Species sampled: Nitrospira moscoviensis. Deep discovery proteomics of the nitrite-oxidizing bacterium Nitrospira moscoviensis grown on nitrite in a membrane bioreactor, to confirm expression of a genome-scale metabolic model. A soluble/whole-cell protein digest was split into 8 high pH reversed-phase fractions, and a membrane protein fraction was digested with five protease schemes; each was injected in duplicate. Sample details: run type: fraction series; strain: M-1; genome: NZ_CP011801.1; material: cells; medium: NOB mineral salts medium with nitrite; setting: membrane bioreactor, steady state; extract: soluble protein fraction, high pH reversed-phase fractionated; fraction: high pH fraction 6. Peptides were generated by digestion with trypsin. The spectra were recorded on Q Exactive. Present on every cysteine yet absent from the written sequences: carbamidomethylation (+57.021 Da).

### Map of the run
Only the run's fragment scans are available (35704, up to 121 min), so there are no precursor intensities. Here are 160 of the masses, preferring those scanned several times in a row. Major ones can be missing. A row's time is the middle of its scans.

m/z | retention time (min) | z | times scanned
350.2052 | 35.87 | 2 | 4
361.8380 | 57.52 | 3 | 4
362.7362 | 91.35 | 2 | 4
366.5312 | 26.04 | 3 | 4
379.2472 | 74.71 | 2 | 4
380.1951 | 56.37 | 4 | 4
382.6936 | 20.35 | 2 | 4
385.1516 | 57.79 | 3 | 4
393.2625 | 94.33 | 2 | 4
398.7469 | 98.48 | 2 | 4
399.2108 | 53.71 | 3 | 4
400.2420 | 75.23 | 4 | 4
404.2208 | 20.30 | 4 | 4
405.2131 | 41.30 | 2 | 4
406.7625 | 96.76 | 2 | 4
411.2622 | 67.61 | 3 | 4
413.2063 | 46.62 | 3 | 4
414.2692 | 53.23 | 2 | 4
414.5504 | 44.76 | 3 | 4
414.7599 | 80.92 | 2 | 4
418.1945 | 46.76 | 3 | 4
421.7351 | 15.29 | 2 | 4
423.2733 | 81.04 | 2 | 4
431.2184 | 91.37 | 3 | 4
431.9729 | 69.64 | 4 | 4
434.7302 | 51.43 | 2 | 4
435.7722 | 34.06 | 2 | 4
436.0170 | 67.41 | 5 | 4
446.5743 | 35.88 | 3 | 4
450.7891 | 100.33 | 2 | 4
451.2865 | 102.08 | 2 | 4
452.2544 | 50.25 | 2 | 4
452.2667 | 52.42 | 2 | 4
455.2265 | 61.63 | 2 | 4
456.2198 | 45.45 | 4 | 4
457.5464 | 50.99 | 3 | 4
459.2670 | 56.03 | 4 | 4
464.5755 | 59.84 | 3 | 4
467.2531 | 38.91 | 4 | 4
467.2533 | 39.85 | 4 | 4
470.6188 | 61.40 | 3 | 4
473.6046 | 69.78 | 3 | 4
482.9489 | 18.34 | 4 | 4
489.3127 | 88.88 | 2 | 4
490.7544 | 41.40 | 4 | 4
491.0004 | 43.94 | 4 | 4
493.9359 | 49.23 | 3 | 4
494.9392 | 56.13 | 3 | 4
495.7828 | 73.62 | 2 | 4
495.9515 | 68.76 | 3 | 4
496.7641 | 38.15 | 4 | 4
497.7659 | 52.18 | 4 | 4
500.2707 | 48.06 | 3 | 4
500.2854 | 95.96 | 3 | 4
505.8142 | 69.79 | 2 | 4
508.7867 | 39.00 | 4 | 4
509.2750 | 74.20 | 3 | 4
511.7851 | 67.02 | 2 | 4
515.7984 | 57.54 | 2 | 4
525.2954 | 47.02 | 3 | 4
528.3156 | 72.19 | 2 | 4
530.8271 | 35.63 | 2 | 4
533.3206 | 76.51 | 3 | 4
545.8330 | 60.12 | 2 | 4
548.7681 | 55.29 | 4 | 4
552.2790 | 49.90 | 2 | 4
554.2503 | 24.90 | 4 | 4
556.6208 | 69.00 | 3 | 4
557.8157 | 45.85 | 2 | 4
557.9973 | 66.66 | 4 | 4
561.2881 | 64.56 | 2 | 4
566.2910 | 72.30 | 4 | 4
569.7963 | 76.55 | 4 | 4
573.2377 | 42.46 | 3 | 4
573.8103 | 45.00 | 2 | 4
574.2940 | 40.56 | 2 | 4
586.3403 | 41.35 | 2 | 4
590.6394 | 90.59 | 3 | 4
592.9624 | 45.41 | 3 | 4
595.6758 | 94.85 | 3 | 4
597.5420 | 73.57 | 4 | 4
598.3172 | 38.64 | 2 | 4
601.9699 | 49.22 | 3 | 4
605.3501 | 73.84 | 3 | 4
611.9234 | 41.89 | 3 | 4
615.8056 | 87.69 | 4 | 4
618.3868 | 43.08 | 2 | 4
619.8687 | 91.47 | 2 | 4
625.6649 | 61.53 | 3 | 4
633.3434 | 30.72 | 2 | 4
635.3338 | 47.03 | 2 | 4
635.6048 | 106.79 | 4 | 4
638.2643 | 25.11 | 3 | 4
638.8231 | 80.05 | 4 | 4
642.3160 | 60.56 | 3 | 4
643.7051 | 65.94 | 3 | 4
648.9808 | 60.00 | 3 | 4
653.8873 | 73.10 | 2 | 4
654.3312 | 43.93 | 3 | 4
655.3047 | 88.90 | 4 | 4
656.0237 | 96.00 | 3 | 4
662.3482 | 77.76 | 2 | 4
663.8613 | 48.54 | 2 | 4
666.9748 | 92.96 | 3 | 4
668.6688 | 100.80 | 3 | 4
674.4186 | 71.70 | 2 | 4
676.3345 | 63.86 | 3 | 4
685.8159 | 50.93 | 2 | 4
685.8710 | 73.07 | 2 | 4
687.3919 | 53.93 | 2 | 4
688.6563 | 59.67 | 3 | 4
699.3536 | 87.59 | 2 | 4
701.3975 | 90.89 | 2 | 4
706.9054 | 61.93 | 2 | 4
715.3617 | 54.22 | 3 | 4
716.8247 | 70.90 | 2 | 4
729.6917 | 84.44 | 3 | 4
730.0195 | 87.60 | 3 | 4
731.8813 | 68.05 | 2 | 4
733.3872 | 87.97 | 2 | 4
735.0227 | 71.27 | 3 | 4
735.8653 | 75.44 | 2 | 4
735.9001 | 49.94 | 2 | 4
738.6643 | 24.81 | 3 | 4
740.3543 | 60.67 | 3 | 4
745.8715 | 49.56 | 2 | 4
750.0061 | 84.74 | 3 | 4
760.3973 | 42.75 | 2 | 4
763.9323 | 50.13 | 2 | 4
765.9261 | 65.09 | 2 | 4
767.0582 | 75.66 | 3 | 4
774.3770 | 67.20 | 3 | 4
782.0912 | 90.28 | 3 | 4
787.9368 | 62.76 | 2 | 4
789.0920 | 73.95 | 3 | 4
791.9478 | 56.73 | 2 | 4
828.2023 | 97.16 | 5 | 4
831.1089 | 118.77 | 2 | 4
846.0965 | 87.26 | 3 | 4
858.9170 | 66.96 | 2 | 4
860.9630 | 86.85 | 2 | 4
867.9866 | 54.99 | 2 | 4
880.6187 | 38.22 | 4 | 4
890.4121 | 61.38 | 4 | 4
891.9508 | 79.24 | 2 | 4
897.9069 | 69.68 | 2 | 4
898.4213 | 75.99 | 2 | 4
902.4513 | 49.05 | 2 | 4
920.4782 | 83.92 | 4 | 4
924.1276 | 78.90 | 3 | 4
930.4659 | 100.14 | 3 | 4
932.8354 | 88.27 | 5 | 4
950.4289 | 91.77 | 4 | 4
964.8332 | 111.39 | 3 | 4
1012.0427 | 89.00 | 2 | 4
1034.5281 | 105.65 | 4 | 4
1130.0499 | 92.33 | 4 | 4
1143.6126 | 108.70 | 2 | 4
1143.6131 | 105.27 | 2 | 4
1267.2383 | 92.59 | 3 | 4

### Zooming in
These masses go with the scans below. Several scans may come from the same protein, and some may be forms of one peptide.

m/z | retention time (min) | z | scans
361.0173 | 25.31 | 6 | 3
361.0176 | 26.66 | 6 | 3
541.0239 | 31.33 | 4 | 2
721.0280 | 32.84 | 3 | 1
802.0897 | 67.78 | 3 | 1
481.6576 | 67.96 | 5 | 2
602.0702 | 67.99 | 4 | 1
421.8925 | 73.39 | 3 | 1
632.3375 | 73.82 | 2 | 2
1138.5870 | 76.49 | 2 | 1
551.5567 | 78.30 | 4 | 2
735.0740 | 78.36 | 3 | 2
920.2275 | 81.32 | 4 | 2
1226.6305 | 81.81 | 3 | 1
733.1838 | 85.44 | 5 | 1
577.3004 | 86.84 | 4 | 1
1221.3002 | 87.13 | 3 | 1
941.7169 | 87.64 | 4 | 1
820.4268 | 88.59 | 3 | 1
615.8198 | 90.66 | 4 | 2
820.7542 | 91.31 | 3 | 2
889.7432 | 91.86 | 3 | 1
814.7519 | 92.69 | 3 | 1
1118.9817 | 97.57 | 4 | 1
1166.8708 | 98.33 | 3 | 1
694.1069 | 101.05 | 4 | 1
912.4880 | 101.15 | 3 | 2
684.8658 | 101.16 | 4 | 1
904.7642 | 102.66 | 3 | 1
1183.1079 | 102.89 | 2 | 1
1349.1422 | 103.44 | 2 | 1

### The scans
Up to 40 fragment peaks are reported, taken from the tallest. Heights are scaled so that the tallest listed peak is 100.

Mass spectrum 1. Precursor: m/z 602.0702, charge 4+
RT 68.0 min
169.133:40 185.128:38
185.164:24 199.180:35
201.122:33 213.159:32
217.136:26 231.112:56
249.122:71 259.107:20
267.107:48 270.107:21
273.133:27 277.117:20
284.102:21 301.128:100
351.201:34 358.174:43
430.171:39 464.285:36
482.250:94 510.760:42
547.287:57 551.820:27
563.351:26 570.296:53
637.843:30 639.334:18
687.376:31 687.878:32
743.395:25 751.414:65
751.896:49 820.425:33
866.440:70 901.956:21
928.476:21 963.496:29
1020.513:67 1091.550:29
Rank 1: EFVLIYHEVGDEAFRPLNKK via the M+1 peak (0.90)
From: Plastocyanin-like domain-containing protein (NITMOv2_3660, A0A0K2GHG0)
Ions assigned:
| m/z | ion |
|---|---|
| 249.122 | a2 |
| 259.107 | b2-18 |
| 277.117 | b2 |
| 358.174 | b3-18 |
| 430.171 | internal YHE |
| 547.287 | y14^3 |
| 551.820 | y9^2 |
| 637.843 | y11^2 |
| 639.334 | y16^3 |
| 687.376 | y12^2 |
| 687.878 | y12^2 13C |
| 751.896 | y13^2 |
| 820.425 | y14^2 |
| 901.956 | y15^2 |

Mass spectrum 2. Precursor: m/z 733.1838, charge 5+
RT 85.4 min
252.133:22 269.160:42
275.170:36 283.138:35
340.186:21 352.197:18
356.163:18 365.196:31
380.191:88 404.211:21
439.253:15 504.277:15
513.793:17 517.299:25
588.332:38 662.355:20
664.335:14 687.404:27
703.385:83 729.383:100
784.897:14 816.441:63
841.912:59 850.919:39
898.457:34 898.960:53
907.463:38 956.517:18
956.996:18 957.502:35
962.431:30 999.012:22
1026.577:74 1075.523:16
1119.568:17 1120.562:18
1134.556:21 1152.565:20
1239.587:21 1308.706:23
Rank 1: ELMVQVHDTVPHTVNIVTAGNPPGQPIEVALEAGK via the M+1 peak (0.90)
From: Plastocyanin-like domain-containing protein (NITMOv2_3660, A0A0K2GHG0)
Ions assigned:
| m/z | ion |
|---|---|
| 252.133 | internal PPG |
| 275.170 | y3 |
| 283.138 | internal PGQ |
| 340.186 | internal PIE |
| 356.163 | b3-18 |
| 380.191 | internal PPGQ |
| 404.211 | y4 |
| 439.253 | internal PIEV |
| 513.793 | y10^2 |
| 517.299 | y5 |
| 588.332 | y6 |
| 662.355 | internal PHTVNI |
| 687.404 | y7 |
| 703.385 | y14^2 |
| 729.383 | prec-18^5 |
| 784.897 | b14-18^2 |
| 816.441 | y8 |
| 841.912 | b15-18^2 |
| 850.919 | b15^2 |
| 898.457 | b16-18^2 |
| 898.960 | b16-18^2 13C |
| 907.463 | b16^2 |
| 956.996 | b17^2 |
| 957.502 | b17^2 13C |
| 999.012 | b18-17^2 |
| 1026.577 | y10 |
| 1119.568 | b21-18^2 |
| 1134.556 | b10-18 |
| 1152.565 | b10 |
| 1308.706 | y13 |

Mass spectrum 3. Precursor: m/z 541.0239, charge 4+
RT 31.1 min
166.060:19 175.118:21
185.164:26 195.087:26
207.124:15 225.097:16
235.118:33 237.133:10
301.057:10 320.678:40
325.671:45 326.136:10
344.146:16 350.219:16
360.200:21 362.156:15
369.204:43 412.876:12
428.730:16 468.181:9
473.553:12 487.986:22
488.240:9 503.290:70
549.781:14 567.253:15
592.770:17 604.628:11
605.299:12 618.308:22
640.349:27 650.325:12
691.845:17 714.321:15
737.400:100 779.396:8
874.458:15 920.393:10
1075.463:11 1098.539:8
Rank 1: LVHGGSEVFHSHHPHGGTIR (0.99)
From: Plastocyanin-like domain-containing protein (NITMOv2_3660, A0A0K2GHG0)
Ions assigned:
| m/z | ion |
|---|---|
| 175.118 | y1 |
| 185.164 | a2 |
| 195.087 | internal HG |
| 207.124 | internal HP-28 |
| 225.097 | internal HS |
| 235.118 | internal HP |
| 237.133 | internal VH |
| 320.678 | y6^2 |
| 344.146 | internal HSH-18 |
| 350.219 | b3 |
| 360.200 | y7-18^2 |
| 362.156 | internal HSH |
| 369.204 | y7^2 |
| 428.730 | y8-18^2 |
| 487.986 | y18^4 |
| 488.240 | y18^4 13C |
| 503.290 | y5 |
| 549.781 | y10^2 |
| 604.628 | y17^3 |
| 618.308 | y11^2 |
| 640.349 | y6 |
| 691.845 | y12^2 |
| 737.400 | y7 |
| 779.396 | b8 |
| 874.458 | y8 |
| 1098.539 | y10 |

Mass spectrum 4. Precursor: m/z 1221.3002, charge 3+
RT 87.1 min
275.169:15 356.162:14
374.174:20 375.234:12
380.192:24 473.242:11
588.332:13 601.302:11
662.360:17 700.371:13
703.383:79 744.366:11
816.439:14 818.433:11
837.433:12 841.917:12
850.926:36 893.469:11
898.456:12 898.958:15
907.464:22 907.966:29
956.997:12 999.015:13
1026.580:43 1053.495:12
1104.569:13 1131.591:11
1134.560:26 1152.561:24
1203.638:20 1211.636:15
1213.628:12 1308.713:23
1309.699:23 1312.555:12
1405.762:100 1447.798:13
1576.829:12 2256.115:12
Rank 1: ELMVQVHDTVPHTVNIVTAGNPPGQPIEVALEAGK via the M+1 peak (0.90)
From: Plastocyanin-like domain-containing protein (NITMOv2_3660, A0A0K2GHG0)
Ions assigned:
| m/z | ion |
|---|---|
| 275.169 | y3 |
| 356.162 | b3-18 |
| 374.174 | b3 |
| 380.192 | internal PPGQ |
| 473.242 | b4 |
| 588.332 | y6 |
| 601.302 | b5 |
| 662.360 | internal PHTVNI |
| 700.371 | b6 |
| 703.383 | y14^2 |
| 744.366 | b13^2 |
| 816.439 | y8 |
| 837.433 | b7 |
| 841.917 | b15-18^2 |
| 850.926 | b15^2 |
| 898.456 | b16-18^2 |
| 898.958 | b16-17^2 |
| 907.464 | b16^2 |
| 907.966 | b16^2 13C |
| 956.997 | b17^2 |
| 999.015 | b18-17^2 |
| 1026.580 | y10 |
| 1053.495 | b9 |
| 1134.560 | b10-18 |
| 1152.561 | b10 |
| 1308.713 | y13 |
| 1405.762 | y14 |
| 1576.829 | y16 |
| 2256.115 | b21 |

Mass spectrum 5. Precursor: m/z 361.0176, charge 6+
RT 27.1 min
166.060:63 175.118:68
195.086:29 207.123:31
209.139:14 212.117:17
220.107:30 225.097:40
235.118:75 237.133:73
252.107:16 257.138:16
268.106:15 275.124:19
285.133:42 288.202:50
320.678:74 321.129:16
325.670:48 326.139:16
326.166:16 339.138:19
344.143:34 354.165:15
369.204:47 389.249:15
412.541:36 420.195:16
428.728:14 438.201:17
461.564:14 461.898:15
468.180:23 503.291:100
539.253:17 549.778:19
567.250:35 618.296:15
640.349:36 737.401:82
The same neutral mass as scan 3, at another charge, but 4 min earlier. Shared peaks include scan 3's y1, y5, y6, y6^2, y7, y7^2 and y10^2.
Rank 1: LVHGGSEVFHSHHPHGGTIR (0.90)
From: Plastocyanin-like domain-containing protein (NITMOv2_3660, A0A0K2GHG0)
Ions assigned:
| m/z | ion |
|---|---|
| 175.118 | y1 |
| 195.086 | internal HG |
| 207.123 | internal HP-28 |
| 209.139 | internal VH-28 |
| 225.097 | internal HS |
| 235.118 | internal HP |
| 237.133 | internal VH |
| 252.107 | internal HGG |
| 257.138 | internal FH-28 |
| 275.124 | internal HH |
| 285.133 | internal FH |
| 288.202 | y2 |
| 320.678 | y6^2 |
| 339.138 | internal HGGS |
| 369.204 | y7^2 |
| 389.249 | y3 |
| 412.541 | y11^3 |
| 428.728 | y8-18^2 |
| 461.564 | y12^3 |
| 461.898 | y12^3 13C |
| 503.291 | y5 |
| 549.778 | y10^2 |
| 640.349 | y6 |
| 737.401 | y7 |

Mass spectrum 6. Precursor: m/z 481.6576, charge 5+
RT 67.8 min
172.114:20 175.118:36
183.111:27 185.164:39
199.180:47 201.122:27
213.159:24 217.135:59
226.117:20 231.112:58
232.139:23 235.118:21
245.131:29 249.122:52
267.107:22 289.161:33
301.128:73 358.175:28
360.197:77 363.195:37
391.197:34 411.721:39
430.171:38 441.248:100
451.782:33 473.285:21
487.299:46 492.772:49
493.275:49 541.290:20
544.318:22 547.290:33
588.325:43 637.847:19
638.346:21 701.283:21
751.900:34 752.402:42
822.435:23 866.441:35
Rank 1: EFVLIYHEVGDEAFRPLNKK (0.90)
From: Plastocyanin-like domain-containing protein (NITMOv2_3660, A0A0K2GHG0)
Ions assigned:
| m/z | ion |
|---|---|
| 249.122 | a2 |
| 358.175 | b3-18 |
| 451.782 | y7^2 |
| 487.299 | y8^2 |
| 547.290 | y14^3 |
| 637.847 | y11^2 |
| 638.346 | y11^2 13C |
| 751.900 | y13^2 |
| 752.402 | y13^2 13C |

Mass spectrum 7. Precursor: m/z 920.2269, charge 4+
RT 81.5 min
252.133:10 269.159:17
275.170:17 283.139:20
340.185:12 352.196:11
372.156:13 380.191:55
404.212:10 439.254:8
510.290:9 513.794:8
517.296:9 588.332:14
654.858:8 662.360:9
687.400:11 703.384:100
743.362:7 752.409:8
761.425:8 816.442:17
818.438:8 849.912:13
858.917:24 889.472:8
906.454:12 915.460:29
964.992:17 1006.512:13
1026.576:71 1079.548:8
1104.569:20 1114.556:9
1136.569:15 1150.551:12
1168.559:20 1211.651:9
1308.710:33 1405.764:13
Rank 1: ELM[Oxidation]VQVHDTVPHTVNIVTAGNPPGQPIEVALEAGK via the M+1 peak (0.90)
From: Plastocyanin-like domain-containing protein (NITMOv2_3660, A0A0K2GHG0)
Ions assigned:
| m/z | ion |
|---|---|
| 252.133 | internal PPG |
| 275.170 | y3 |
| 283.139 | internal PGQ |
| 340.185 | internal PIE |
| 372.156 | b3-18 |
| 380.191 | internal PPGQ |
| 404.212 | y4 |
| 439.254 | internal PIEV |
| 510.290 | internal PIEVA |
| 513.794 | y10^2 |
| 517.296 | y5 |
| 588.332 | y6 |
| 654.858 | y13^2 |
| 662.360 | internal PHTVNI |
| 687.400 | y7 |
| 703.384 | y14^2 |
| 743.362 | b13-18^2 |
| 816.442 | y8 |
| 849.912 | b15-18^2 |
| 858.917 | b15^2 |
| 906.454 | b16-18^2 |
| 915.460 | b16^2 |
| 964.992 | b17^2 |
| 1006.512 | b18-18^2 |
| 1026.576 | y10 |
| 1079.548 | b20^2 |
| 1104.569 | b10-64 |
| 1136.569 | b21^2 |
| 1150.551 | b10-18 |
| 1168.559 | b10 |
| 1211.651 | y12 |
| 1308.710 | y13 |
| 1405.764 | y14 |

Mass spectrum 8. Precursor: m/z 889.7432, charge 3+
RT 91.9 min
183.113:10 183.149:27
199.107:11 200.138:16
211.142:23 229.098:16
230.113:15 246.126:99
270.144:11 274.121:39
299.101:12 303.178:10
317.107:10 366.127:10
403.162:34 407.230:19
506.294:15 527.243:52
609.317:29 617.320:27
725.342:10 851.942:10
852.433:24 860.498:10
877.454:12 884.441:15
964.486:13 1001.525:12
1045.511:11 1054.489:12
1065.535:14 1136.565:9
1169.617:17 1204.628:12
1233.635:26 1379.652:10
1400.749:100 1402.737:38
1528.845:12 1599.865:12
Rank 1: GSSYWEPLGSGDPTPATSGWQVM[Oxidation]IK (0.90)
From: Plastocyanin-like domain-containing protein (NITMOv2_3660, A0A0K2GHG0)
Ions assigned:
| m/z | ion |
|---|---|
| 407.230 | y3 |
| 506.294 | y4 |
| 617.320 | y11^2 |
| 877.454 | y7 |
| 964.486 | y8 |
| 1065.535 | y9 |
| 1136.565 | y10 |
| 1169.617 | y11-64 |
| 1233.635 | y11 |

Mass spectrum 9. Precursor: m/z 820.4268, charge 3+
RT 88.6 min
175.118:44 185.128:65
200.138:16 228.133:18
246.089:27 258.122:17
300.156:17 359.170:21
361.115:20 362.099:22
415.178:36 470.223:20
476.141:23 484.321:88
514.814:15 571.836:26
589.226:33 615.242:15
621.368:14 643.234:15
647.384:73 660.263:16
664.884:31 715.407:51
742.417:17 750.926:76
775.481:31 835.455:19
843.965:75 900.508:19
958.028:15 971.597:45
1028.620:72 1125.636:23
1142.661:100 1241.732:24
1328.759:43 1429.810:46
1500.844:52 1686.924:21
Rank 1: AIDDMNLWATSVNGPVKYPVIR (0.99)
From: Plastocyanin-like domain-containing protein (NITMOv2_3660, A0A0K2GHG0)
Ions assigned:
| m/z | ion |
|---|---|
| 175.118 | y1 |
| 185.128 | b2 |
| 200.138 | internal NL-28 |
| 228.133 | internal NL |
| 246.089 | internal MN |
| 258.122 | internal WA |
| 300.156 | b3 |
| 359.170 | internal MNL |
| 361.115 | internal DMN |
| 362.099 | internal DDM |
| 415.178 | b4 |
| 476.141 | internal DDMN |
| 484.321 | y4 |
| 514.814 | y9^2 |
| 571.836 | y10^2 |
| 621.368 | y11^2 |
| 643.234 | b6-17 |
| 647.384 | y5 |
| 660.263 | b6 |
| 664.884 | y12^2 |
| 715.407 | y13^2 |
| 742.417 | y14-17^2 |
| 750.926 | y14^2 |
| 775.481 | y6 |
| 835.455 | y15-17^2 |
| 843.965 | y15^2 |
| 900.508 | y16^2 |
| 971.597 | y8 |
| 1028.620 | y9 |
| 1125.636 | y10-17 |
| 1142.661 | y10 |
| 1241.732 | y11 |
| 1328.759 | y12 |
| 1429.810 | y13 |
| 1500.844 | y14 |
| 1686.924 | y15 |

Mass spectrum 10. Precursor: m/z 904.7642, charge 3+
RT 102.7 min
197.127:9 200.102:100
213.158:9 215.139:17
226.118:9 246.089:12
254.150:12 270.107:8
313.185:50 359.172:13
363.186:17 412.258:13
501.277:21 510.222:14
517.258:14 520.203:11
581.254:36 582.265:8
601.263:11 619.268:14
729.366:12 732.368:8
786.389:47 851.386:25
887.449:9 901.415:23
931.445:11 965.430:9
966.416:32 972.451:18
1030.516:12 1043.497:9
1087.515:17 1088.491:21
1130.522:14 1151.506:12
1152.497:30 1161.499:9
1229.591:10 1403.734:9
Rank 1: AQIVSYDATVLDWVWNGNVAM[Oxidation]SEK (0.90)
From: Plastocyanin-like domain-containing protein (NITMOv2_3660, A0A0K2GHG0)
Ions assigned:
| m/z | ion |
|---|---|
| 200.102 | b2 |
| 213.158 | internal IV |
| 313.185 | b3 |
| 363.186 | y3 |
| 412.258 | b4 |
| 510.222 | y4 |
| 517.258 | y5-64 |
| 581.254 | y5 |
| 851.386 | y8 |
| 931.445 | b9-18 |
| 965.430 | y9 |
| 1030.516 | b10-18 |
| 1087.515 | y10-64 |
| 1151.506 | y10 |

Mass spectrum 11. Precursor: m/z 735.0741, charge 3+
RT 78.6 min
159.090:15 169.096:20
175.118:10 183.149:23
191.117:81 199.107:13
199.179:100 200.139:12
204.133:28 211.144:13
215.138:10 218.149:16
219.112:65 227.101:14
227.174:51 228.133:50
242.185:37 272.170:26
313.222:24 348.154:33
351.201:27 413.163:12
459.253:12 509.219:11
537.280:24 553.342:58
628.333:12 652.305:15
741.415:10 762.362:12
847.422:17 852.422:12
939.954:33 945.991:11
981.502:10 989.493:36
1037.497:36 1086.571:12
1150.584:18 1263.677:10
Rank 1: IKAPISSDKLIGQTVDWFGK (0.99)
From: Plastocyanin-like domain-containing protein (NITMOv2_3660, A0A0K2GHG0)
Ions assigned:
| m/z | ion |
|---|---|
| 159.090 | immonium W |
| 204.133 | y2 |
| 242.185 | b2 |
| 313.222 | b3 |
| 351.201 | y3 |
| 537.280 | y4 |
| 652.305 | y5 |
| 852.422 | y7 |
| 945.991 | y17^2 |
| 1037.497 | y9 |
| 1150.584 | y10 |
| 1263.677 | y11 |

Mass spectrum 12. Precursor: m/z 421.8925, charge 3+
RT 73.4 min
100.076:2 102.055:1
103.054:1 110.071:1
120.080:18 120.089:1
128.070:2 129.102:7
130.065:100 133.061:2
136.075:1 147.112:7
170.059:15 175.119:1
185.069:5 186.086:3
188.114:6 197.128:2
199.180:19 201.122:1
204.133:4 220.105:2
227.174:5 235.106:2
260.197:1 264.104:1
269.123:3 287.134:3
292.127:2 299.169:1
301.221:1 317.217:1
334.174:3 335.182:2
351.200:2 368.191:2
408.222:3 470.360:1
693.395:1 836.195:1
Rank 1: LIGQTVDWFGK (0.90)
From: Plastocyanin-like domain-containing protein (NITMOv2_3660, A0A0K2GHG0)
Ions assigned:
| m/z | ion |
|---|---|
| 120.080 | immonium F |
| 129.102 | y1-18 |
| 147.112 | y1 |
| 199.180 | a2 |
| 204.133 | y2 |
| 227.174 | b2 |
| 269.123 | internal GQT-18 |
| 287.134 | internal GQT |
| 299.169 | internal IGQ |
| 334.174 | y3-17 |
| 351.200 | y3 |

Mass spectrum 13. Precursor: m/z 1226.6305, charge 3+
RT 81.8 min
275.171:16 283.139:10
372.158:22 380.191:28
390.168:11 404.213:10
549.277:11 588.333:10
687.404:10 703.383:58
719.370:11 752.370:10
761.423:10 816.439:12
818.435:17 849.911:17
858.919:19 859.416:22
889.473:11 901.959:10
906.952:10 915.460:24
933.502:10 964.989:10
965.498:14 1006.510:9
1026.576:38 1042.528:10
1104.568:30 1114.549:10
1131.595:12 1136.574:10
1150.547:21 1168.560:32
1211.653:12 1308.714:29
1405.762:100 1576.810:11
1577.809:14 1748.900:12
Rank 1: ELM[Oxidation]VQVHDTVPHTVNIVTAGNPPGQPIEVALEAGK via the M+1 peak (0.90)
From: Plastocyanin-like domain-containing protein (NITMOv2_3660, A0A0K2GHG0)
Ions assigned:
| m/z | ion |
|---|---|
| 275.171 | y3 |
| 283.139 | internal PGQ |
| 372.158 | b3-18 |
| 380.191 | internal PPGQ |
| 390.168 | b3 |
| 404.213 | y4 |
| 549.277 | internal PHTVN |
| 588.333 | y6 |
| 687.404 | y7 |
| 703.383 | y14^2 |
| 752.370 | b13^2 |
| 816.439 | y8 |
| 849.911 | b15-18^2 |
| 858.919 | b15^2 |
| 859.416 | b15^2 13C |
| 906.952 | b16-17^2 |
| 915.460 | b16^2 |
| 964.989 | b17^2 |
| 965.498 | b17^2 13C |
| 1006.510 | b18-18^2 |
| 1026.576 | y10 |
| 1042.528 | b19-17^2 |
| 1104.568 | b10-64 |
| 1136.574 | b21^2 |
| 1150.547 | b10-18 |
| 1168.560 | b10 |
| 1211.653 | y12 |
| 1308.714 | y13 |
| 1405.762 | y14 |
| 1576.810 | y16 |
| 1577.809 | y16 13C |
| 1748.900 | y18 |

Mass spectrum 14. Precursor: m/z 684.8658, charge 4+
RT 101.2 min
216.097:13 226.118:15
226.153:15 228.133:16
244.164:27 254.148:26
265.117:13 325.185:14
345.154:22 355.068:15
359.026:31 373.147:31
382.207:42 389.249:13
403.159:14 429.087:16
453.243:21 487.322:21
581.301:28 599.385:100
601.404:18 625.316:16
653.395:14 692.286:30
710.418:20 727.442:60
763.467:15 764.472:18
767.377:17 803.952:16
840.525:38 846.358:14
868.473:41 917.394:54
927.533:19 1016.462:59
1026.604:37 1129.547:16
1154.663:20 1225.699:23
Rank 1: DKEGFDPGAVIPGVQAQWIQPLTIR via the M+1 peak (0.99)
From: Plastocyanin-like domain-containing protein (NITMOv2_3660, A0A0K2GHG0)
Ions assigned:
| m/z | ion |
|---|---|
| 226.118 | b2-18 |
| 228.133 | internal VQ |
| 254.148 | internal PGV |
| 325.185 | internal PGAV |
| 382.207 | internal PGVQ |
| 389.249 | y3 |
| 453.243 | internal PGVQA |
| 581.301 | internal PGVQAQ |
| 599.385 | y5 |
| 692.286 | b6 |
| 710.418 | y6-17 |
| 727.442 | y6 |
| 803.952 | y14^2 |
| 840.525 | y7 |
| 846.358 | b8 |
| 917.394 | b9 |
| 1016.462 | b10 |
| 1026.604 | y8 |
| 1129.547 | b11 |
| 1154.663 | y9 |
| 1225.699 | y10 |

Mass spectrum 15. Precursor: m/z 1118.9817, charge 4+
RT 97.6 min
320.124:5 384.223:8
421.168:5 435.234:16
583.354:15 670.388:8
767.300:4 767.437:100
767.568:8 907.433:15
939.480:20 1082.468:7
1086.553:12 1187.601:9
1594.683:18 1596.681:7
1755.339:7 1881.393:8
Rank 1: SEPFGINN[Deamidated]MHVQHEYFGFEDESMGYSSYTFGDPSPTIPR via the M+2 peak (0.25) or SEPFGIN[Deamidated]NMHVQHEYFGFEDESMGYSSYTFGDPSPTIPR via the M+2 peak (0.25) or SEPFGINNMHVQHEYFGFEDESMGYSSYTFGDPSPTIPR via the M+3 peak (0.05) or SEPFGINNMHVQ[Deamidated]HEYFGFEDESMGYSSYTFGDPSPTIPR via the M+2 peak (0.05)
A deamidated peptide is hard to tell from a heavier isotope of the unmodified one.
From: Plastocyanin-like domain-containing protein (NITMOv2_3660, A0A0K2GHG0), if the peptide is right
Ions assigned (first sequence):
| m/z | ion |
|---|---|
| 320.124 | internal FGD |
| 384.223 | y7^2 |
| 421.168 | internal TFGD |
| 583.354 | y5 |
| 670.388 | y6 |
| 767.437 | y7 |
| 939.480 | y9 |
| 1086.553 | y10 |
| 1187.601 | y11 |

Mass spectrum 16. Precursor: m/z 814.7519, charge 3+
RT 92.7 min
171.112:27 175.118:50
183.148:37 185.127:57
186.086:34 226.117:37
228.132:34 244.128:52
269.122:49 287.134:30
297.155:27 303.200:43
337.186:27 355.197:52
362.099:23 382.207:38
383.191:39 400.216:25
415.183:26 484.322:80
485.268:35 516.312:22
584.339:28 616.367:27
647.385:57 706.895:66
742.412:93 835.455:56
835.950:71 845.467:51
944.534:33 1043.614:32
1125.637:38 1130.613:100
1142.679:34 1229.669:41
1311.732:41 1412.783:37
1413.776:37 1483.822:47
Rank 1: AIDDMNLWATSVN[Ammonia-loss]GPVKYPVIR (0.35)
From: Plastocyanin-like domain-containing protein (NITMOv2_3660, A0A0K2GHG0), if the peptide is right
Ions assigned:
| m/z | ion |
|---|---|
| 175.118 | y1 |
| 185.127 | b2 |
| 362.099 | internal DDM |
| 415.183 | b4 |
| 484.322 | y4 |
| 647.385 | y5 |
| 706.895 | y13^2 |
| 742.412 | y14^2 |
| 835.455 | y15^2 |
| 835.950 | y15^2 13C |
| 1125.637 | y10 |
| 1311.732 | y12 |
| 1412.783 | y13 |
| 1413.776 | y13 13C |
| 1483.822 | y14 |

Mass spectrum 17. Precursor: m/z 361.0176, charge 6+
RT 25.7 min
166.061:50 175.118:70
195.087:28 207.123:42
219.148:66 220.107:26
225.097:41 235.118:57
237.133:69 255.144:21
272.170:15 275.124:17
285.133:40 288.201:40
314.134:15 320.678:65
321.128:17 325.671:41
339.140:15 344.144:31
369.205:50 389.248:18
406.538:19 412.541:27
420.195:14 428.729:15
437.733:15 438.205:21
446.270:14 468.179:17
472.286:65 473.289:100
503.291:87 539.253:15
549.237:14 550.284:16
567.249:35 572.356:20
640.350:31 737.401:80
The same precursor as scan 5. Shared peaks include scan 5's y2, y3, y5, y6, y6^2, y7, y7^2 and y11^3.
Rank 1: LVHGGSEVFHSHHPHGGTIR (0.90)
From: Plastocyanin-like domain-containing protein (NITMOv2_3660, A0A0K2GHG0)
Ions assigned:
| m/z | ion |
|---|---|
| 175.118 | y1 |
| 288.201 | y2 |
| 320.678 | y6^2 |
| 339.140 | internal HGGS |
| 369.205 | y7^2 |
| 389.248 | y3 |
| 412.541 | y11^3 |
| 428.729 | y8-18^2 |
| 437.733 | y8^2 |
| 446.270 | y4 |
| 503.291 | y5 |
| 640.350 | y6 |
| 737.401 | y7 |

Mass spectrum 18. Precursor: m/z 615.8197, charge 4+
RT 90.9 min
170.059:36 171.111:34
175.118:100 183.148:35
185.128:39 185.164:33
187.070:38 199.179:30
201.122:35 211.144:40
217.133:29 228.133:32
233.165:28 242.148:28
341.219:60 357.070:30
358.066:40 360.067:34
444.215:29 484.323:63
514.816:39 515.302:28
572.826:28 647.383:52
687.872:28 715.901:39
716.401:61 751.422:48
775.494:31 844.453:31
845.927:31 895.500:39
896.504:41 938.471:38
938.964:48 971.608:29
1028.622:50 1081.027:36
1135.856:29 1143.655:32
Against scan 9, the neutral mass is about 0.99 Da heavier. The peaks in common include scan 9's b2, y1, y4, y5, y6, y8, y9 and y9^2. Moved by the same mass, divided by the ion's charge: that scan's y10 to 1143.655, y13^2 to 715.901, y14^2 to 751.422, y15^2 to 844.453.
Rank 1: AIDDMNLWATSVN[Deamidated]GPVKYPVIR (0.98)
From: Plastocyanin-like domain-containing protein (NITMOv2_3660, A0A0K2GHG0)
Ions assigned:
| m/z | ion |
|---|---|
| 175.118 | y1 |
| 185.128 | b2 |
| 484.323 | y4 |
| 514.816 | y9^2 |
| 647.383 | y5 |
| 715.901 | y13^2 |
| 716.401 | y13^2 13C |
| 751.422 | y14^2 |
| 775.494 | y6 |
| 844.453 | y15^2 |
| 971.608 | y8 |
| 1028.622 | y9 |
| 1143.655 | y10 |

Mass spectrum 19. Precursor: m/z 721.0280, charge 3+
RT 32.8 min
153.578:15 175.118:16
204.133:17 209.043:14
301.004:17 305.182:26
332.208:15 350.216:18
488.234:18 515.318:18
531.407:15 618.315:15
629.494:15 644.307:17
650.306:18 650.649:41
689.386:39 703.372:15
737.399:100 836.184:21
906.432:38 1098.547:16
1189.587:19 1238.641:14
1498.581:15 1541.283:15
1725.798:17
Same neutral mass as scan 3, at another charge, but 2 min later. Recurring here: scan 3's b3, y1, y7 and y10.
Rank 1: LVHGGSEVFHSHHPHGGTIR (0.90)
From: Plastocyanin-like domain-containing protein (NITMOv2_3660, A0A0K2GHG0)
Ions assigned:
| m/z | ion |
|---|---|
| 175.118 | y1 |
| 332.208 | b3-18 |
| 350.216 | b3 |
| 644.307 | b12^2 |
| 650.306 | y18^3 |
| 737.399 | y7 |
| 906.432 | y17^2 |
| 1098.547 | y10 |

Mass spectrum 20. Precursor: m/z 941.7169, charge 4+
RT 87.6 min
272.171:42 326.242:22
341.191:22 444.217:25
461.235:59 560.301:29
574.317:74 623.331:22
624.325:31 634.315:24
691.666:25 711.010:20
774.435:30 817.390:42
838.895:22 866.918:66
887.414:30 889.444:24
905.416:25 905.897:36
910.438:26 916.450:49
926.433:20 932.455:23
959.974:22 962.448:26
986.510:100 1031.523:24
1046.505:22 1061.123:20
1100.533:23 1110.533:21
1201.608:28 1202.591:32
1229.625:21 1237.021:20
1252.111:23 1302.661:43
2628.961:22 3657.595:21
Rank 1: LEGGEDVSLHIHGSAMVVSATGAAATTTNPDTIVAQDK (0.90)
From: Plastocyanin-like domain-containing protein (NITMOv2_3660, A0A0K2GHG0)
Ions assigned:
| m/z | ion |
|---|---|
| 444.217 | y4-17 |
| 461.235 | y4 |
| 560.301 | y5 |
| 774.435 | y7 |
| 817.390 | b16^2 |
| 866.918 | b17^2 |
| 916.450 | b18^2 |
| 959.974 | b19^2 |
| 986.510 | y9 |
| 1201.608 | y11 |
| 1302.661 | y12 |

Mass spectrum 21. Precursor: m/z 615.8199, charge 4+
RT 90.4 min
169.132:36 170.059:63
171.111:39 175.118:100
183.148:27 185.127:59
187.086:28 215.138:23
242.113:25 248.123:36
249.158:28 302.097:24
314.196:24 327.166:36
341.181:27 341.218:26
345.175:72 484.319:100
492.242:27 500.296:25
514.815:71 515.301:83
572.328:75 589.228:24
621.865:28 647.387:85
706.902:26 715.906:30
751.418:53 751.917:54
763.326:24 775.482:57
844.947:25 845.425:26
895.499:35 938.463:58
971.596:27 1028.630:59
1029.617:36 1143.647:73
The same precursor as scan 18 and at about the same time. Recurring here: scan 18's y5, y6, y8, y9, y9^2, y10, y13^2 and y14^2.
Rank 1: AIDDMNLWATSVN[Deamidated]GPVKYPVIR (0.98)
From: Plastocyanin-like domain-containing protein (NITMOv2_3660, A0A0K2GHG0)
Ions assigned:
| m/z | ion |
|---|---|
| 175.118 | y1 |
| 185.127 | b2 |
| 484.319 | y4 |
| 514.815 | y9^2 |
| 572.328 | y10^2 |
| 621.865 | y11^2 |
| 647.387 | y5 |
| 706.902 | y13-18^2 |
| 715.906 | y13^2 |
| 751.418 | y14^2 |
| 751.917 | y14^2 13C |
| 775.482 | y6 |
| 971.596 | y8 |
| 1028.630 | y9 |
| 1143.647 | y10 |

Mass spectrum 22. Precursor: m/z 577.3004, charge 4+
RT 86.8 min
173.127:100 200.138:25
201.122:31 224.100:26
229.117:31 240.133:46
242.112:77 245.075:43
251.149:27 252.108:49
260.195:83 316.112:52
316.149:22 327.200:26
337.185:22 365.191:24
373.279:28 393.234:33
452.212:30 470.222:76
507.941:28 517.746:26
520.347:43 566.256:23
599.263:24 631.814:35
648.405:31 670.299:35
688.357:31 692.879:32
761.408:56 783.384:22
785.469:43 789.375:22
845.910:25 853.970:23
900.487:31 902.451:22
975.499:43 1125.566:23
Rank 1: unassigned

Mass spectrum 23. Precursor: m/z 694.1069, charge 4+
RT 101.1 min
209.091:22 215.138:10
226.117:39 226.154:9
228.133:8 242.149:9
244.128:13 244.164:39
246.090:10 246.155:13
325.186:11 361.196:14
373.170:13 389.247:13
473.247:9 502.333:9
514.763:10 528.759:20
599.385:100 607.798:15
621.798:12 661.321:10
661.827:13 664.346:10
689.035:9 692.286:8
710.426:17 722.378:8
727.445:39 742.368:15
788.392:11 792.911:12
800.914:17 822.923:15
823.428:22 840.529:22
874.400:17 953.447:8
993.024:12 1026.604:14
Rank 1: none found

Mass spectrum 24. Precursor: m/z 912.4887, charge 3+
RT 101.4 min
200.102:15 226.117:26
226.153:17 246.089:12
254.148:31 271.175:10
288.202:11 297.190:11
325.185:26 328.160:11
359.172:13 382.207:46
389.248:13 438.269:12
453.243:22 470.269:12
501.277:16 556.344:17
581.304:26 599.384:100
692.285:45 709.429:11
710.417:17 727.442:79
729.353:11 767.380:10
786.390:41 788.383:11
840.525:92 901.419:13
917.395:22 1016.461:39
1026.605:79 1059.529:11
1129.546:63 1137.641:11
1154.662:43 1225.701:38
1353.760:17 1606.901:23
Rank 1: DKEGFDPGAVIPGVQAQWIQPLTIR (0.99)
From: Plastocyanin-like domain-containing protein (NITMOv2_3660, A0A0K2GHG0)
Ions assigned:
| m/z | ion |
|---|---|
| 200.102 | internal QA |
| 226.117 | b2-18 |
| 254.148 | internal PGV |
| 271.175 | y2-17 |
| 288.202 | y2 |
| 325.185 | internal PGAV |
| 328.160 | internal QAQ |
| 382.207 | internal PGVQ |
| 389.248 | y3 |
| 438.269 | internal PGAVI |
| 453.243 | internal PGVQA |
| 581.304 | internal PGVQAQ |
| 599.384 | y5 |
| 692.285 | b6 |
| 709.429 | y6-18 |
| 710.417 | y6-17 |
| 727.442 | y6 |
| 840.525 | y7 |
| 917.395 | b9 |
| 1016.461 | b10 |
| 1026.605 | y8 |
| 1129.546 | b11 |
| 1137.641 | y9-17 |
| 1154.662 | y9 |
| 1225.701 | y10 |
| 1353.760 | y11 |
| 1606.901 | y14 |

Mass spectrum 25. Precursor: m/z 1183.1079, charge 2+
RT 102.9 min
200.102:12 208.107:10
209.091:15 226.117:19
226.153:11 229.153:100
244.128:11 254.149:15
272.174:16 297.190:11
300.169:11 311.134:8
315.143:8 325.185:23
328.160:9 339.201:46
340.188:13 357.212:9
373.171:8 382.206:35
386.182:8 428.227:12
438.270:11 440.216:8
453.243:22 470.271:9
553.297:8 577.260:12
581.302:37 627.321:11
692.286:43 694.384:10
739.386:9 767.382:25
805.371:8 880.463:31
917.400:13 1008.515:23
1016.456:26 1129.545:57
Relative to scan 24, this peptide measures about 370.24 Da lighter. Recurring here: that scan's b6, b9, b10 and b11.
Rank 1: DKEGFDPGAVIPGVQAQWIQPL (0.90)
From: Plastocyanin-like domain-containing protein (NITMOv2_3660, A0A0K2GHG0)
Ions assigned:
| m/z | ion |
|---|---|
| 200.102 | internal QA |
| 226.117 | b2-18 |
| 229.153 | y2 |
| 244.128 | b2 |
| 254.149 | internal PGV |
| 272.174 | internal WI-28 |
| 300.169 | internal WI |
| 315.143 | internal QW |
| 325.185 | internal PGAV |
| 328.160 | internal QAQ |
| 339.201 | y3-18 |
| 340.188 | y3-17 |
| 357.212 | y3 |
| 373.171 | b3 |
| 382.206 | internal PGVQ |
| 386.182 | internal AQW |
| 428.227 | internal QWI |
| 438.270 | internal PGAVI |
| 453.243 | internal PGVQA |
| 577.260 | b5 |
| 581.302 | internal PGVQAQ |
| 692.286 | b6 |
| 917.400 | b9 |
| 1016.456 | b10 |
| 1129.545 | b11 |

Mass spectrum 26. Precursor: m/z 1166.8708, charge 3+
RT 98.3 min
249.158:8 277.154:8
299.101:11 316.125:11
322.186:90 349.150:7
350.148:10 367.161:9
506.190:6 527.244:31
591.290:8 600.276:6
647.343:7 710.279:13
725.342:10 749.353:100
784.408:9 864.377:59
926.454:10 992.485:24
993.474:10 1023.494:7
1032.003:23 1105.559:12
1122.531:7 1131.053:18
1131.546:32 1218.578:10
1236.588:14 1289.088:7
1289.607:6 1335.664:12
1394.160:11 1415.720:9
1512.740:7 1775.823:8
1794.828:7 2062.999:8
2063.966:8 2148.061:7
Rank 1: GSSYWEPLGSGDPTPATSGWQVMIKN[Deamidated]GTGPDFR via the M+2 peak (0.75)
From: Plastocyanin-like domain-containing protein (NITMOv2_3660, A0A0K2GHG0), if the peptide is right
Ions assigned:
| m/z | ion |
|---|---|
| 316.125 | internal WE |
| 322.186 | y2 |
| 350.148 | internal YW |
| 527.244 | internal PLGSGD |
| 591.290 | y5 |
| 600.276 | internal PATSGW |
| 710.279 | b6 |
| 749.353 | y7 |
| 864.377 | y8 |
| 992.485 | y9 |
| 1023.494 | y19-17^2 |
| 1032.003 | y19^2 |
| 1105.559 | y10 |
| 1122.531 | y21-17^2 |
| 1131.053 | y21^2 |
| 1131.546 | y21^2 13C |
| 1218.578 | y11-18 |
| 1236.588 | y11 |
| 1289.088 | y25^2 |
| 1335.664 | y12 |
| 1394.160 | y27^2 |
| 1775.823 | y16-18 |
| 2062.999 | y19 |

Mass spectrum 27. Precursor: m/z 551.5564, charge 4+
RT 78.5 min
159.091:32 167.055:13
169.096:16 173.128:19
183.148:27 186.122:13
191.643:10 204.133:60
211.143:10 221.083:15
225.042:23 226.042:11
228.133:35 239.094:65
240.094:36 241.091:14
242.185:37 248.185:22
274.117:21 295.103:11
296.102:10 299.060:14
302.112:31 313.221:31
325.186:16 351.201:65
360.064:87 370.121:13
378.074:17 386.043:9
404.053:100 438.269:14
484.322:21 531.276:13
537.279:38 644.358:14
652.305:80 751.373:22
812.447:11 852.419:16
Same neutral mass as scan 11, in a different charge state and at about the same time. The peaks in common include that scan's b2, b3, y2, y3, y4, y5 and y7.
Rank 1: IKAPISSDKLIGQTVDWFGK (0.90)
From: Plastocyanin-like domain-containing protein (NITMOv2_3660, A0A0K2GHG0)
Ions assigned:
| m/z | ion |
|---|---|
| 159.091 | immonium W |
| 186.122 | y2-18 |
| 204.133 | y2 |
| 242.185 | b2 |
| 313.221 | b3 |
| 351.201 | y3 |
| 537.279 | y4 |
| 652.305 | y5 |
| 751.373 | y6 |
| 812.447 | b8 |
| 852.419 | y7 |

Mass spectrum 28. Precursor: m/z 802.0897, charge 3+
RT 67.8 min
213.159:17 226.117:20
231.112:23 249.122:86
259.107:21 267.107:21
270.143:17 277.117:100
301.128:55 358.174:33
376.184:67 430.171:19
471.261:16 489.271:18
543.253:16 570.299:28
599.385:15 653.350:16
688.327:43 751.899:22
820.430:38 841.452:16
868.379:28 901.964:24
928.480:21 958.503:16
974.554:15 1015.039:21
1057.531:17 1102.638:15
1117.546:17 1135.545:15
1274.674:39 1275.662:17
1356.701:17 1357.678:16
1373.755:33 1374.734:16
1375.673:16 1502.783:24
Rank 1: EFVLIYHEVGDEAFRPLNKK (0.99)
From: Plastocyanin-like domain-containing protein (NITMOv2_3660, A0A0K2GHG0)
Ions assigned:
| m/z | ion |
|---|---|
| 213.159 | internal VL |
| 249.122 | a2 |
| 259.107 | b2-18 |
| 267.107 | internal HE |
| 277.117 | b2 |
| 301.128 | internal YH |
| 358.174 | b3-18 |
| 376.184 | b3 |
| 430.171 | internal YHE |
| 471.261 | b4-18 |
| 489.271 | b4 |
| 543.253 | internal IYHE |
| 599.385 | y5 |
| 751.899 | y13^2 |
| 820.430 | y14^2 |
| 901.964 | y15^2 |
| 958.503 | y16^2 |
| 1015.039 | y17^2 |
| 1102.638 | y9 |
| 1274.674 | y11 |
| 1356.701 | y12-17 |
| 1373.755 | y12 |
| 1502.783 | y13 |

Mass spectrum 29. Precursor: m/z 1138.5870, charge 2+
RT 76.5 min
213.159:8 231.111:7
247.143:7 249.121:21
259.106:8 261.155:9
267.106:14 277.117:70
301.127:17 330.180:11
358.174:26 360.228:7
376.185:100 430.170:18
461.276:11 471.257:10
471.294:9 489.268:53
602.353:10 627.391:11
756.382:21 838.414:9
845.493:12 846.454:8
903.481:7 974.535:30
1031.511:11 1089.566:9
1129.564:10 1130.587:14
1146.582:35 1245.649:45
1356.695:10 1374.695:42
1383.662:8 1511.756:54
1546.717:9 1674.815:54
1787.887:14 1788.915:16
Against scan 28, this peptide measures about 128.09 Da lighter. Recurring here: that scan's b2, b3 and b4. Shifted by that mass: scan 28's y5 to 471.294 (y4 here), y9 to 974.535 (y8 here), y11 to 1146.582 (y10 here), y12 to 1245.649 (y11 here), y13 to 1374.695 (y12 here).
Rank 1: EFVLIYHEVGDEAFRPLNK (0.99)
From: Plastocyanin-like domain-containing protein (NITMOv2_3660, A0A0K2GHG0)
Ions assigned:
| m/z | ion |
|---|---|
| 213.159 | internal VL |
| 247.143 | internal FV |
| 249.121 | a2 |
| 259.106 | b2-18 |
| 261.155 | y2 |
| 267.106 | internal HE |
| 277.117 | b2 |
| 301.127 | internal YH |
| 358.174 | b3-18 |
| 360.228 | internal FVL |
| 376.185 | b3 |
| 430.170 | internal YHE |
| 461.276 | a4 |
| 471.257 | b4-18 |
| 471.294 | y4 |
| 489.268 | b4 |
| 602.353 | b5 |
| 627.391 | y5 |
| 756.382 | y13^2 |
| 845.493 | y7 |
| 974.535 | y8 |
| 1031.511 | b8 |
| 1089.566 | y9 |
| 1129.564 | prec-18^2 |
| 1130.587 | b9 |
| 1146.582 | y10 |
| 1245.649 | y11 |
| 1356.695 | y12-18 |
| 1374.695 | y12 |
| 1511.756 | y13 |
| 1674.815 | y14 |
| 1787.887 | y15 |

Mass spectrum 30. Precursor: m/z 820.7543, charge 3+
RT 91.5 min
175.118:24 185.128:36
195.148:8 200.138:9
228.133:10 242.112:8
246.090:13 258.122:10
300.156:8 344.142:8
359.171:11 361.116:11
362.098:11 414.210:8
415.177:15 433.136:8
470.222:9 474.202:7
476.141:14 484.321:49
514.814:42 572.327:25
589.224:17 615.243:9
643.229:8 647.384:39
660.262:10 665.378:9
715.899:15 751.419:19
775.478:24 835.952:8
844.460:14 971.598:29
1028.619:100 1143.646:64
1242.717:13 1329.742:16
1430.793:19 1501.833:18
The same neutral mass as scan 18, in a different charge state. The peaks in common include that scan's y6, y8, y9, y9^2, y10, y13^2, y14^2 and y15^2.
Rank 1: AIDDMNLWATSVN[Deamidated]GPVKYPVIR (0.99)
From: Plastocyanin-like domain-containing protein (NITMOv2_3660, A0A0K2GHG0)
Ions assigned:
| m/z | ion |
|---|---|
| 175.118 | y1 |
| 185.128 | b2 |
| 200.138 | internal NL-28 |
| 228.133 | internal NL |
| 246.090 | internal MN |
| 258.122 | internal WA |
| 300.156 | b3 |
| 344.142 | internal IDD |
| 359.171 | internal MNL |
| 361.116 | internal DMN |
| 362.098 | internal DDM |
| 414.210 | internal NLW |
| 415.177 | b4 |
| 474.202 | internal DMNL |
| 476.141 | internal DDMN |
| 484.321 | y4 |
| 514.814 | y9^2 |
| 572.327 | y10^2 |
| 643.229 | b6-17 |
| 647.384 | y5 |
| 660.262 | b6 |
| 665.378 | y12^2 |
| 715.899 | y13^2 |
| 751.419 | y14^2 |
| 775.478 | y6 |
| 835.952 | y15-17^2 |
| 844.460 | y15^2 |
| 971.598 | y8 |
| 1028.619 | y9 |
| 1143.646 | y10 |
| 1242.717 | y11 |
| 1329.742 | y12 |
| 1430.793 | y13 |
| 1501.833 | y14 |

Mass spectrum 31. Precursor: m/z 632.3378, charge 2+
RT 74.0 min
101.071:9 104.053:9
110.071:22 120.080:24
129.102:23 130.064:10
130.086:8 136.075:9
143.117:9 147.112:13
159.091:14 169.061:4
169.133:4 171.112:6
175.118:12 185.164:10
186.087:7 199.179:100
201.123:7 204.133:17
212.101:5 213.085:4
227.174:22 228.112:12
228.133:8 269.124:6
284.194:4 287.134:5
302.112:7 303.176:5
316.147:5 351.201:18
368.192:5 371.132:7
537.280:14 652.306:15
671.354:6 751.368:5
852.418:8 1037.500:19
Same neutral mass as scan 12, in a different charge state. The peaks in common include that scan's b2, y1, y2 and y3.
Rank 1: LIGQTVDWFGK (0.99)
From: Plastocyanin-like domain-containing protein (NITMOv2_3660, A0A0K2GHG0)
Ions assigned:
| m/z | ion |
|---|---|
| 101.071 | immonium Q |
| 120.080 | immonium F |
| 129.102 | y1-18 |
| 130.086 | y1-17 |
| 143.117 | internal IG-28 |
| 147.112 | y1 |
| 159.091 | immonium W |
| 171.112 | internal IG |
| 186.087 | internal GQ |
| 199.179 | a2 |
| 201.123 | internal TV |
| 204.133 | y2 |
| 227.174 | b2 |
| 269.124 | internal GQT-18 |
| 284.194 | b3 |
| 287.134 | internal GQT |
| 302.112 | internal DW |
| 316.147 | internal TVD |
| 351.201 | y3 |
| 537.280 | y4 |
| 652.306 | y5 |
| 751.368 | y6 |
| 852.418 | y7 |
| 1037.500 | y9 |

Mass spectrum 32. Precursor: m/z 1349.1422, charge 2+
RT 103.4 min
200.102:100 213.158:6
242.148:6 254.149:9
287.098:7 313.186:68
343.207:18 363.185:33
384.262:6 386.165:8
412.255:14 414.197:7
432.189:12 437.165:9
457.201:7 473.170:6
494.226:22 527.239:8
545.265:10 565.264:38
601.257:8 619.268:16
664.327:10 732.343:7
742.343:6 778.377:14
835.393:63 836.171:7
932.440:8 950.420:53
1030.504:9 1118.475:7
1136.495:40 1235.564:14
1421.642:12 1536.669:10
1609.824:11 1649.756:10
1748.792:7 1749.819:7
Relative to scan 10, this peptide measures about 15.00 Da lighter. Recurring here: that scan's b2, b3, b4 and y3. Shifted by that mass: scan 10's y9 to 950.420, y10 to 1136.495.
Rank 1: AQIVSYDATVLDWVWN[Deamidated]GNVAMSEK (0.99)
From: Plastocyanin-like domain-containing protein (NITMOv2_3660, A0A0K2GHG0)
Ions assigned:
| m/z | ion |
|---|---|
| 200.102 | b2 |
| 213.158 | internal IV |
| 242.148 | internal QI |
| 287.098 | internal N[Deamidated]GN |
| 313.186 | b3 |
| 363.185 | y3 |
| 384.262 | a4 |
| 386.165 | internal N[Deamidated]GNV |
| 412.255 | b4 |
| 437.165 | internal SYDA |
| 494.226 | y4 |
| 565.264 | y5 |
| 664.327 | y6 |
| 778.377 | y7 |
| 835.393 | y8 |
| 932.440 | b9-17 |
| 950.420 | y9 |
| 1030.504 | b10-18 |
| 1118.475 | y10-18 |
| 1136.495 | y10 |
| 1235.564 | y11 |
| 1421.642 | y12 |
| 1536.669 | y13 |
| 1649.756 | y14 |

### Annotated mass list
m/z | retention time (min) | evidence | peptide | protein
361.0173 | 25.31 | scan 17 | LVHGGSEVFHSHHPHGGTIR | Plastocyanin-like domain-containing protein (A0A0K2GHG0)
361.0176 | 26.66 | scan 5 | LVHGGSEVFHSHHPHGGTIR | Plastocyanin-like domain-containing protein (A0A0K2GHG0)
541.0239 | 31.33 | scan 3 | LVHGGSEVFHSHHPHGGTIR | Plastocyanin-like domain-containing protein (A0A0K2GHG0)
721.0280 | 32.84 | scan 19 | LVHGGSEVFHSHHPHGGTIR | Plastocyanin-like domain-containing protein (A0A0K2GHG0)
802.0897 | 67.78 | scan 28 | EFVLIYHEVGDEAFRPLNKK | Plastocyanin-like domain-containing protein (A0A0K2GHG0)
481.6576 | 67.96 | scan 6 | EFVLIYHEVGDEAFRPLNKK | Plastocyanin-like domain-containing protein (A0A0K2GHG0)
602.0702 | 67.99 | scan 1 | EFVLIYHEVGDEAFRPLNKK via the M+1 peak | Plastocyanin-like domain-containing protein (A0A0K2GHG0)
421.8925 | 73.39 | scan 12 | LIGQTVDWFGK | Plastocyanin-like domain-containing protein (A0A0K2GHG0)
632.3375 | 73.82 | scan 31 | LIGQTVDWFGK | Plastocyanin-like domain-containing protein (A0A0K2GHG0)
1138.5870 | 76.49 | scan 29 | EFVLIYHEVGDEAFRPLNK | Plastocyanin-like domain-containing protein (A0A0K2GHG0)
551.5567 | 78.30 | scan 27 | IKAPISSDKLIGQTVDWFGK | Plastocyanin-like domain-containing protein (A0A0K2GHG0)
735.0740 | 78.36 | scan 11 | IKAPISSDKLIGQTVDWFGK | Plastocyanin-like domain-containing protein (A0A0K2GHG0)
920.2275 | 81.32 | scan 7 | ELM[Oxidation]VQVHDTVPHTVNIVTAGNPPGQPIEVALEAGK via the M+1 peak | Plastocyanin-like domain-containing protein (A0A0K2GHG0)
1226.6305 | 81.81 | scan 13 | ELM[Oxidation]VQVHDTVPHTVNIVTAGNPPGQPIEVALEAGK via the M+1 peak | Plastocyanin-like domain-containing protein (A0A0K2GHG0)
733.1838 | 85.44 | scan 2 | ELMVQVHDTVPHTVNIVTAGNPPGQPIEVALEAGK via the M+1 peak | Plastocyanin-like domain-containing protein (A0A0K2GHG0)
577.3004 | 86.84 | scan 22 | unknown | -
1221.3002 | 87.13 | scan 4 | ELMVQVHDTVPHTVNIVTAGNPPGQPIEVALEAGK via the M+1 peak | Plastocyanin-like domain-containing protein (A0A0K2GHG0)
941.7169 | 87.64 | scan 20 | LEGGEDVSLHIHGSAMVVSATGAAATTTNPDTIVAQDK | Plastocyanin-like domain-containing protein (A0A0K2GHG0)
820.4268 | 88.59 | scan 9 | AIDDMNLWATSVNGPVKYPVIR | Plastocyanin-like domain-containing protein (A0A0K2GHG0)
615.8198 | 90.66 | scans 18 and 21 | AIDDMNLWATSVN[Deamidated]GPVKYPVIR | Plastocyanin-like domain-containing protein (A0A0K2GHG0)
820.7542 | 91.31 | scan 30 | AIDDMNLWATSVN[Deamidated]GPVKYPVIR | Plastocyanin-like domain-containing protein (A0A0K2GHG0)
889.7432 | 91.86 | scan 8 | GSSYWEPLGSGDPTPATSGWQVM[Oxidation]IK | Plastocyanin-like domain-containing protein (A0A0K2GHG0)
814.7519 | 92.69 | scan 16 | AIDDMNLWATSVN[Ammonia-loss]GPVKYPVIR (only a guess) | Plastocyanin-like domain-containing protein (A0A0K2GHG0), if the peptide is right
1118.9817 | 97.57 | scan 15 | SEPFGINN[Deamidated]MHVQHEYFGFEDESMGYSSYTFGDPSPTIPR via the M+2 peak (only a guess) | Plastocyanin-like domain-containing protein (A0A0K2GHG0), if the peptide is right
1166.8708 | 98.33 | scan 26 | GSSYWEPLGSGDPTPATSGWQVMIKN[Deamidated]GTGPDFR via the M+2 peak (uncertain) | Plastocyanin-like domain-containing protein (A0A0K2GHG0), if the peptide is right
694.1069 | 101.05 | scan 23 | unknown | -
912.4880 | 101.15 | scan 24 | DKEGFDPGAVIPGVQAQWIQPLTIR | Plastocyanin-like domain-containing protein (A0A0K2GHG0)
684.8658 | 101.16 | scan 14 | DKEGFDPGAVIPGVQAQWIQPLTIR via the M+1 peak | Plastocyanin-like domain-containing protein (A0A0K2GHG0)
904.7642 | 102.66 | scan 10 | AQIVSYDATVLDWVWNGNVAM[Oxidation]SEK | Plastocyanin-like domain-containing protein (A0A0K2GHG0)
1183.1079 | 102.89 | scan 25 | DKEGFDPGAVIPGVQAQWIQPL | Plastocyanin-like domain-containing protein (A0A0K2GHG0)
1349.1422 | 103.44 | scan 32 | AQIVSYDATVLDWVWN[Deamidated]GNVAMSEK | Plastocyanin-like domain-containing protein (A0A0K2GHG0)

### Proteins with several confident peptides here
- Scans 1, 2, 3, 4, 5, 6, 7, 8, 9, 10, 11, 12, 13, 14, 17, 18, 19, 20, 21, 24, 25, 27, 28, 29, 30, 31 and 32: 12 peptides of Plastocyanin-like domain-containing protein (NITMOv2_3660, A0A0K2GHG0). These scans cover residues 185-209, 224-261, 304-328, 337-356, 430-449, 456-477, 559-578, 621-644 and 1006-1040 of its 1614 residues. Scans 15, 16 and 26 may belong here too.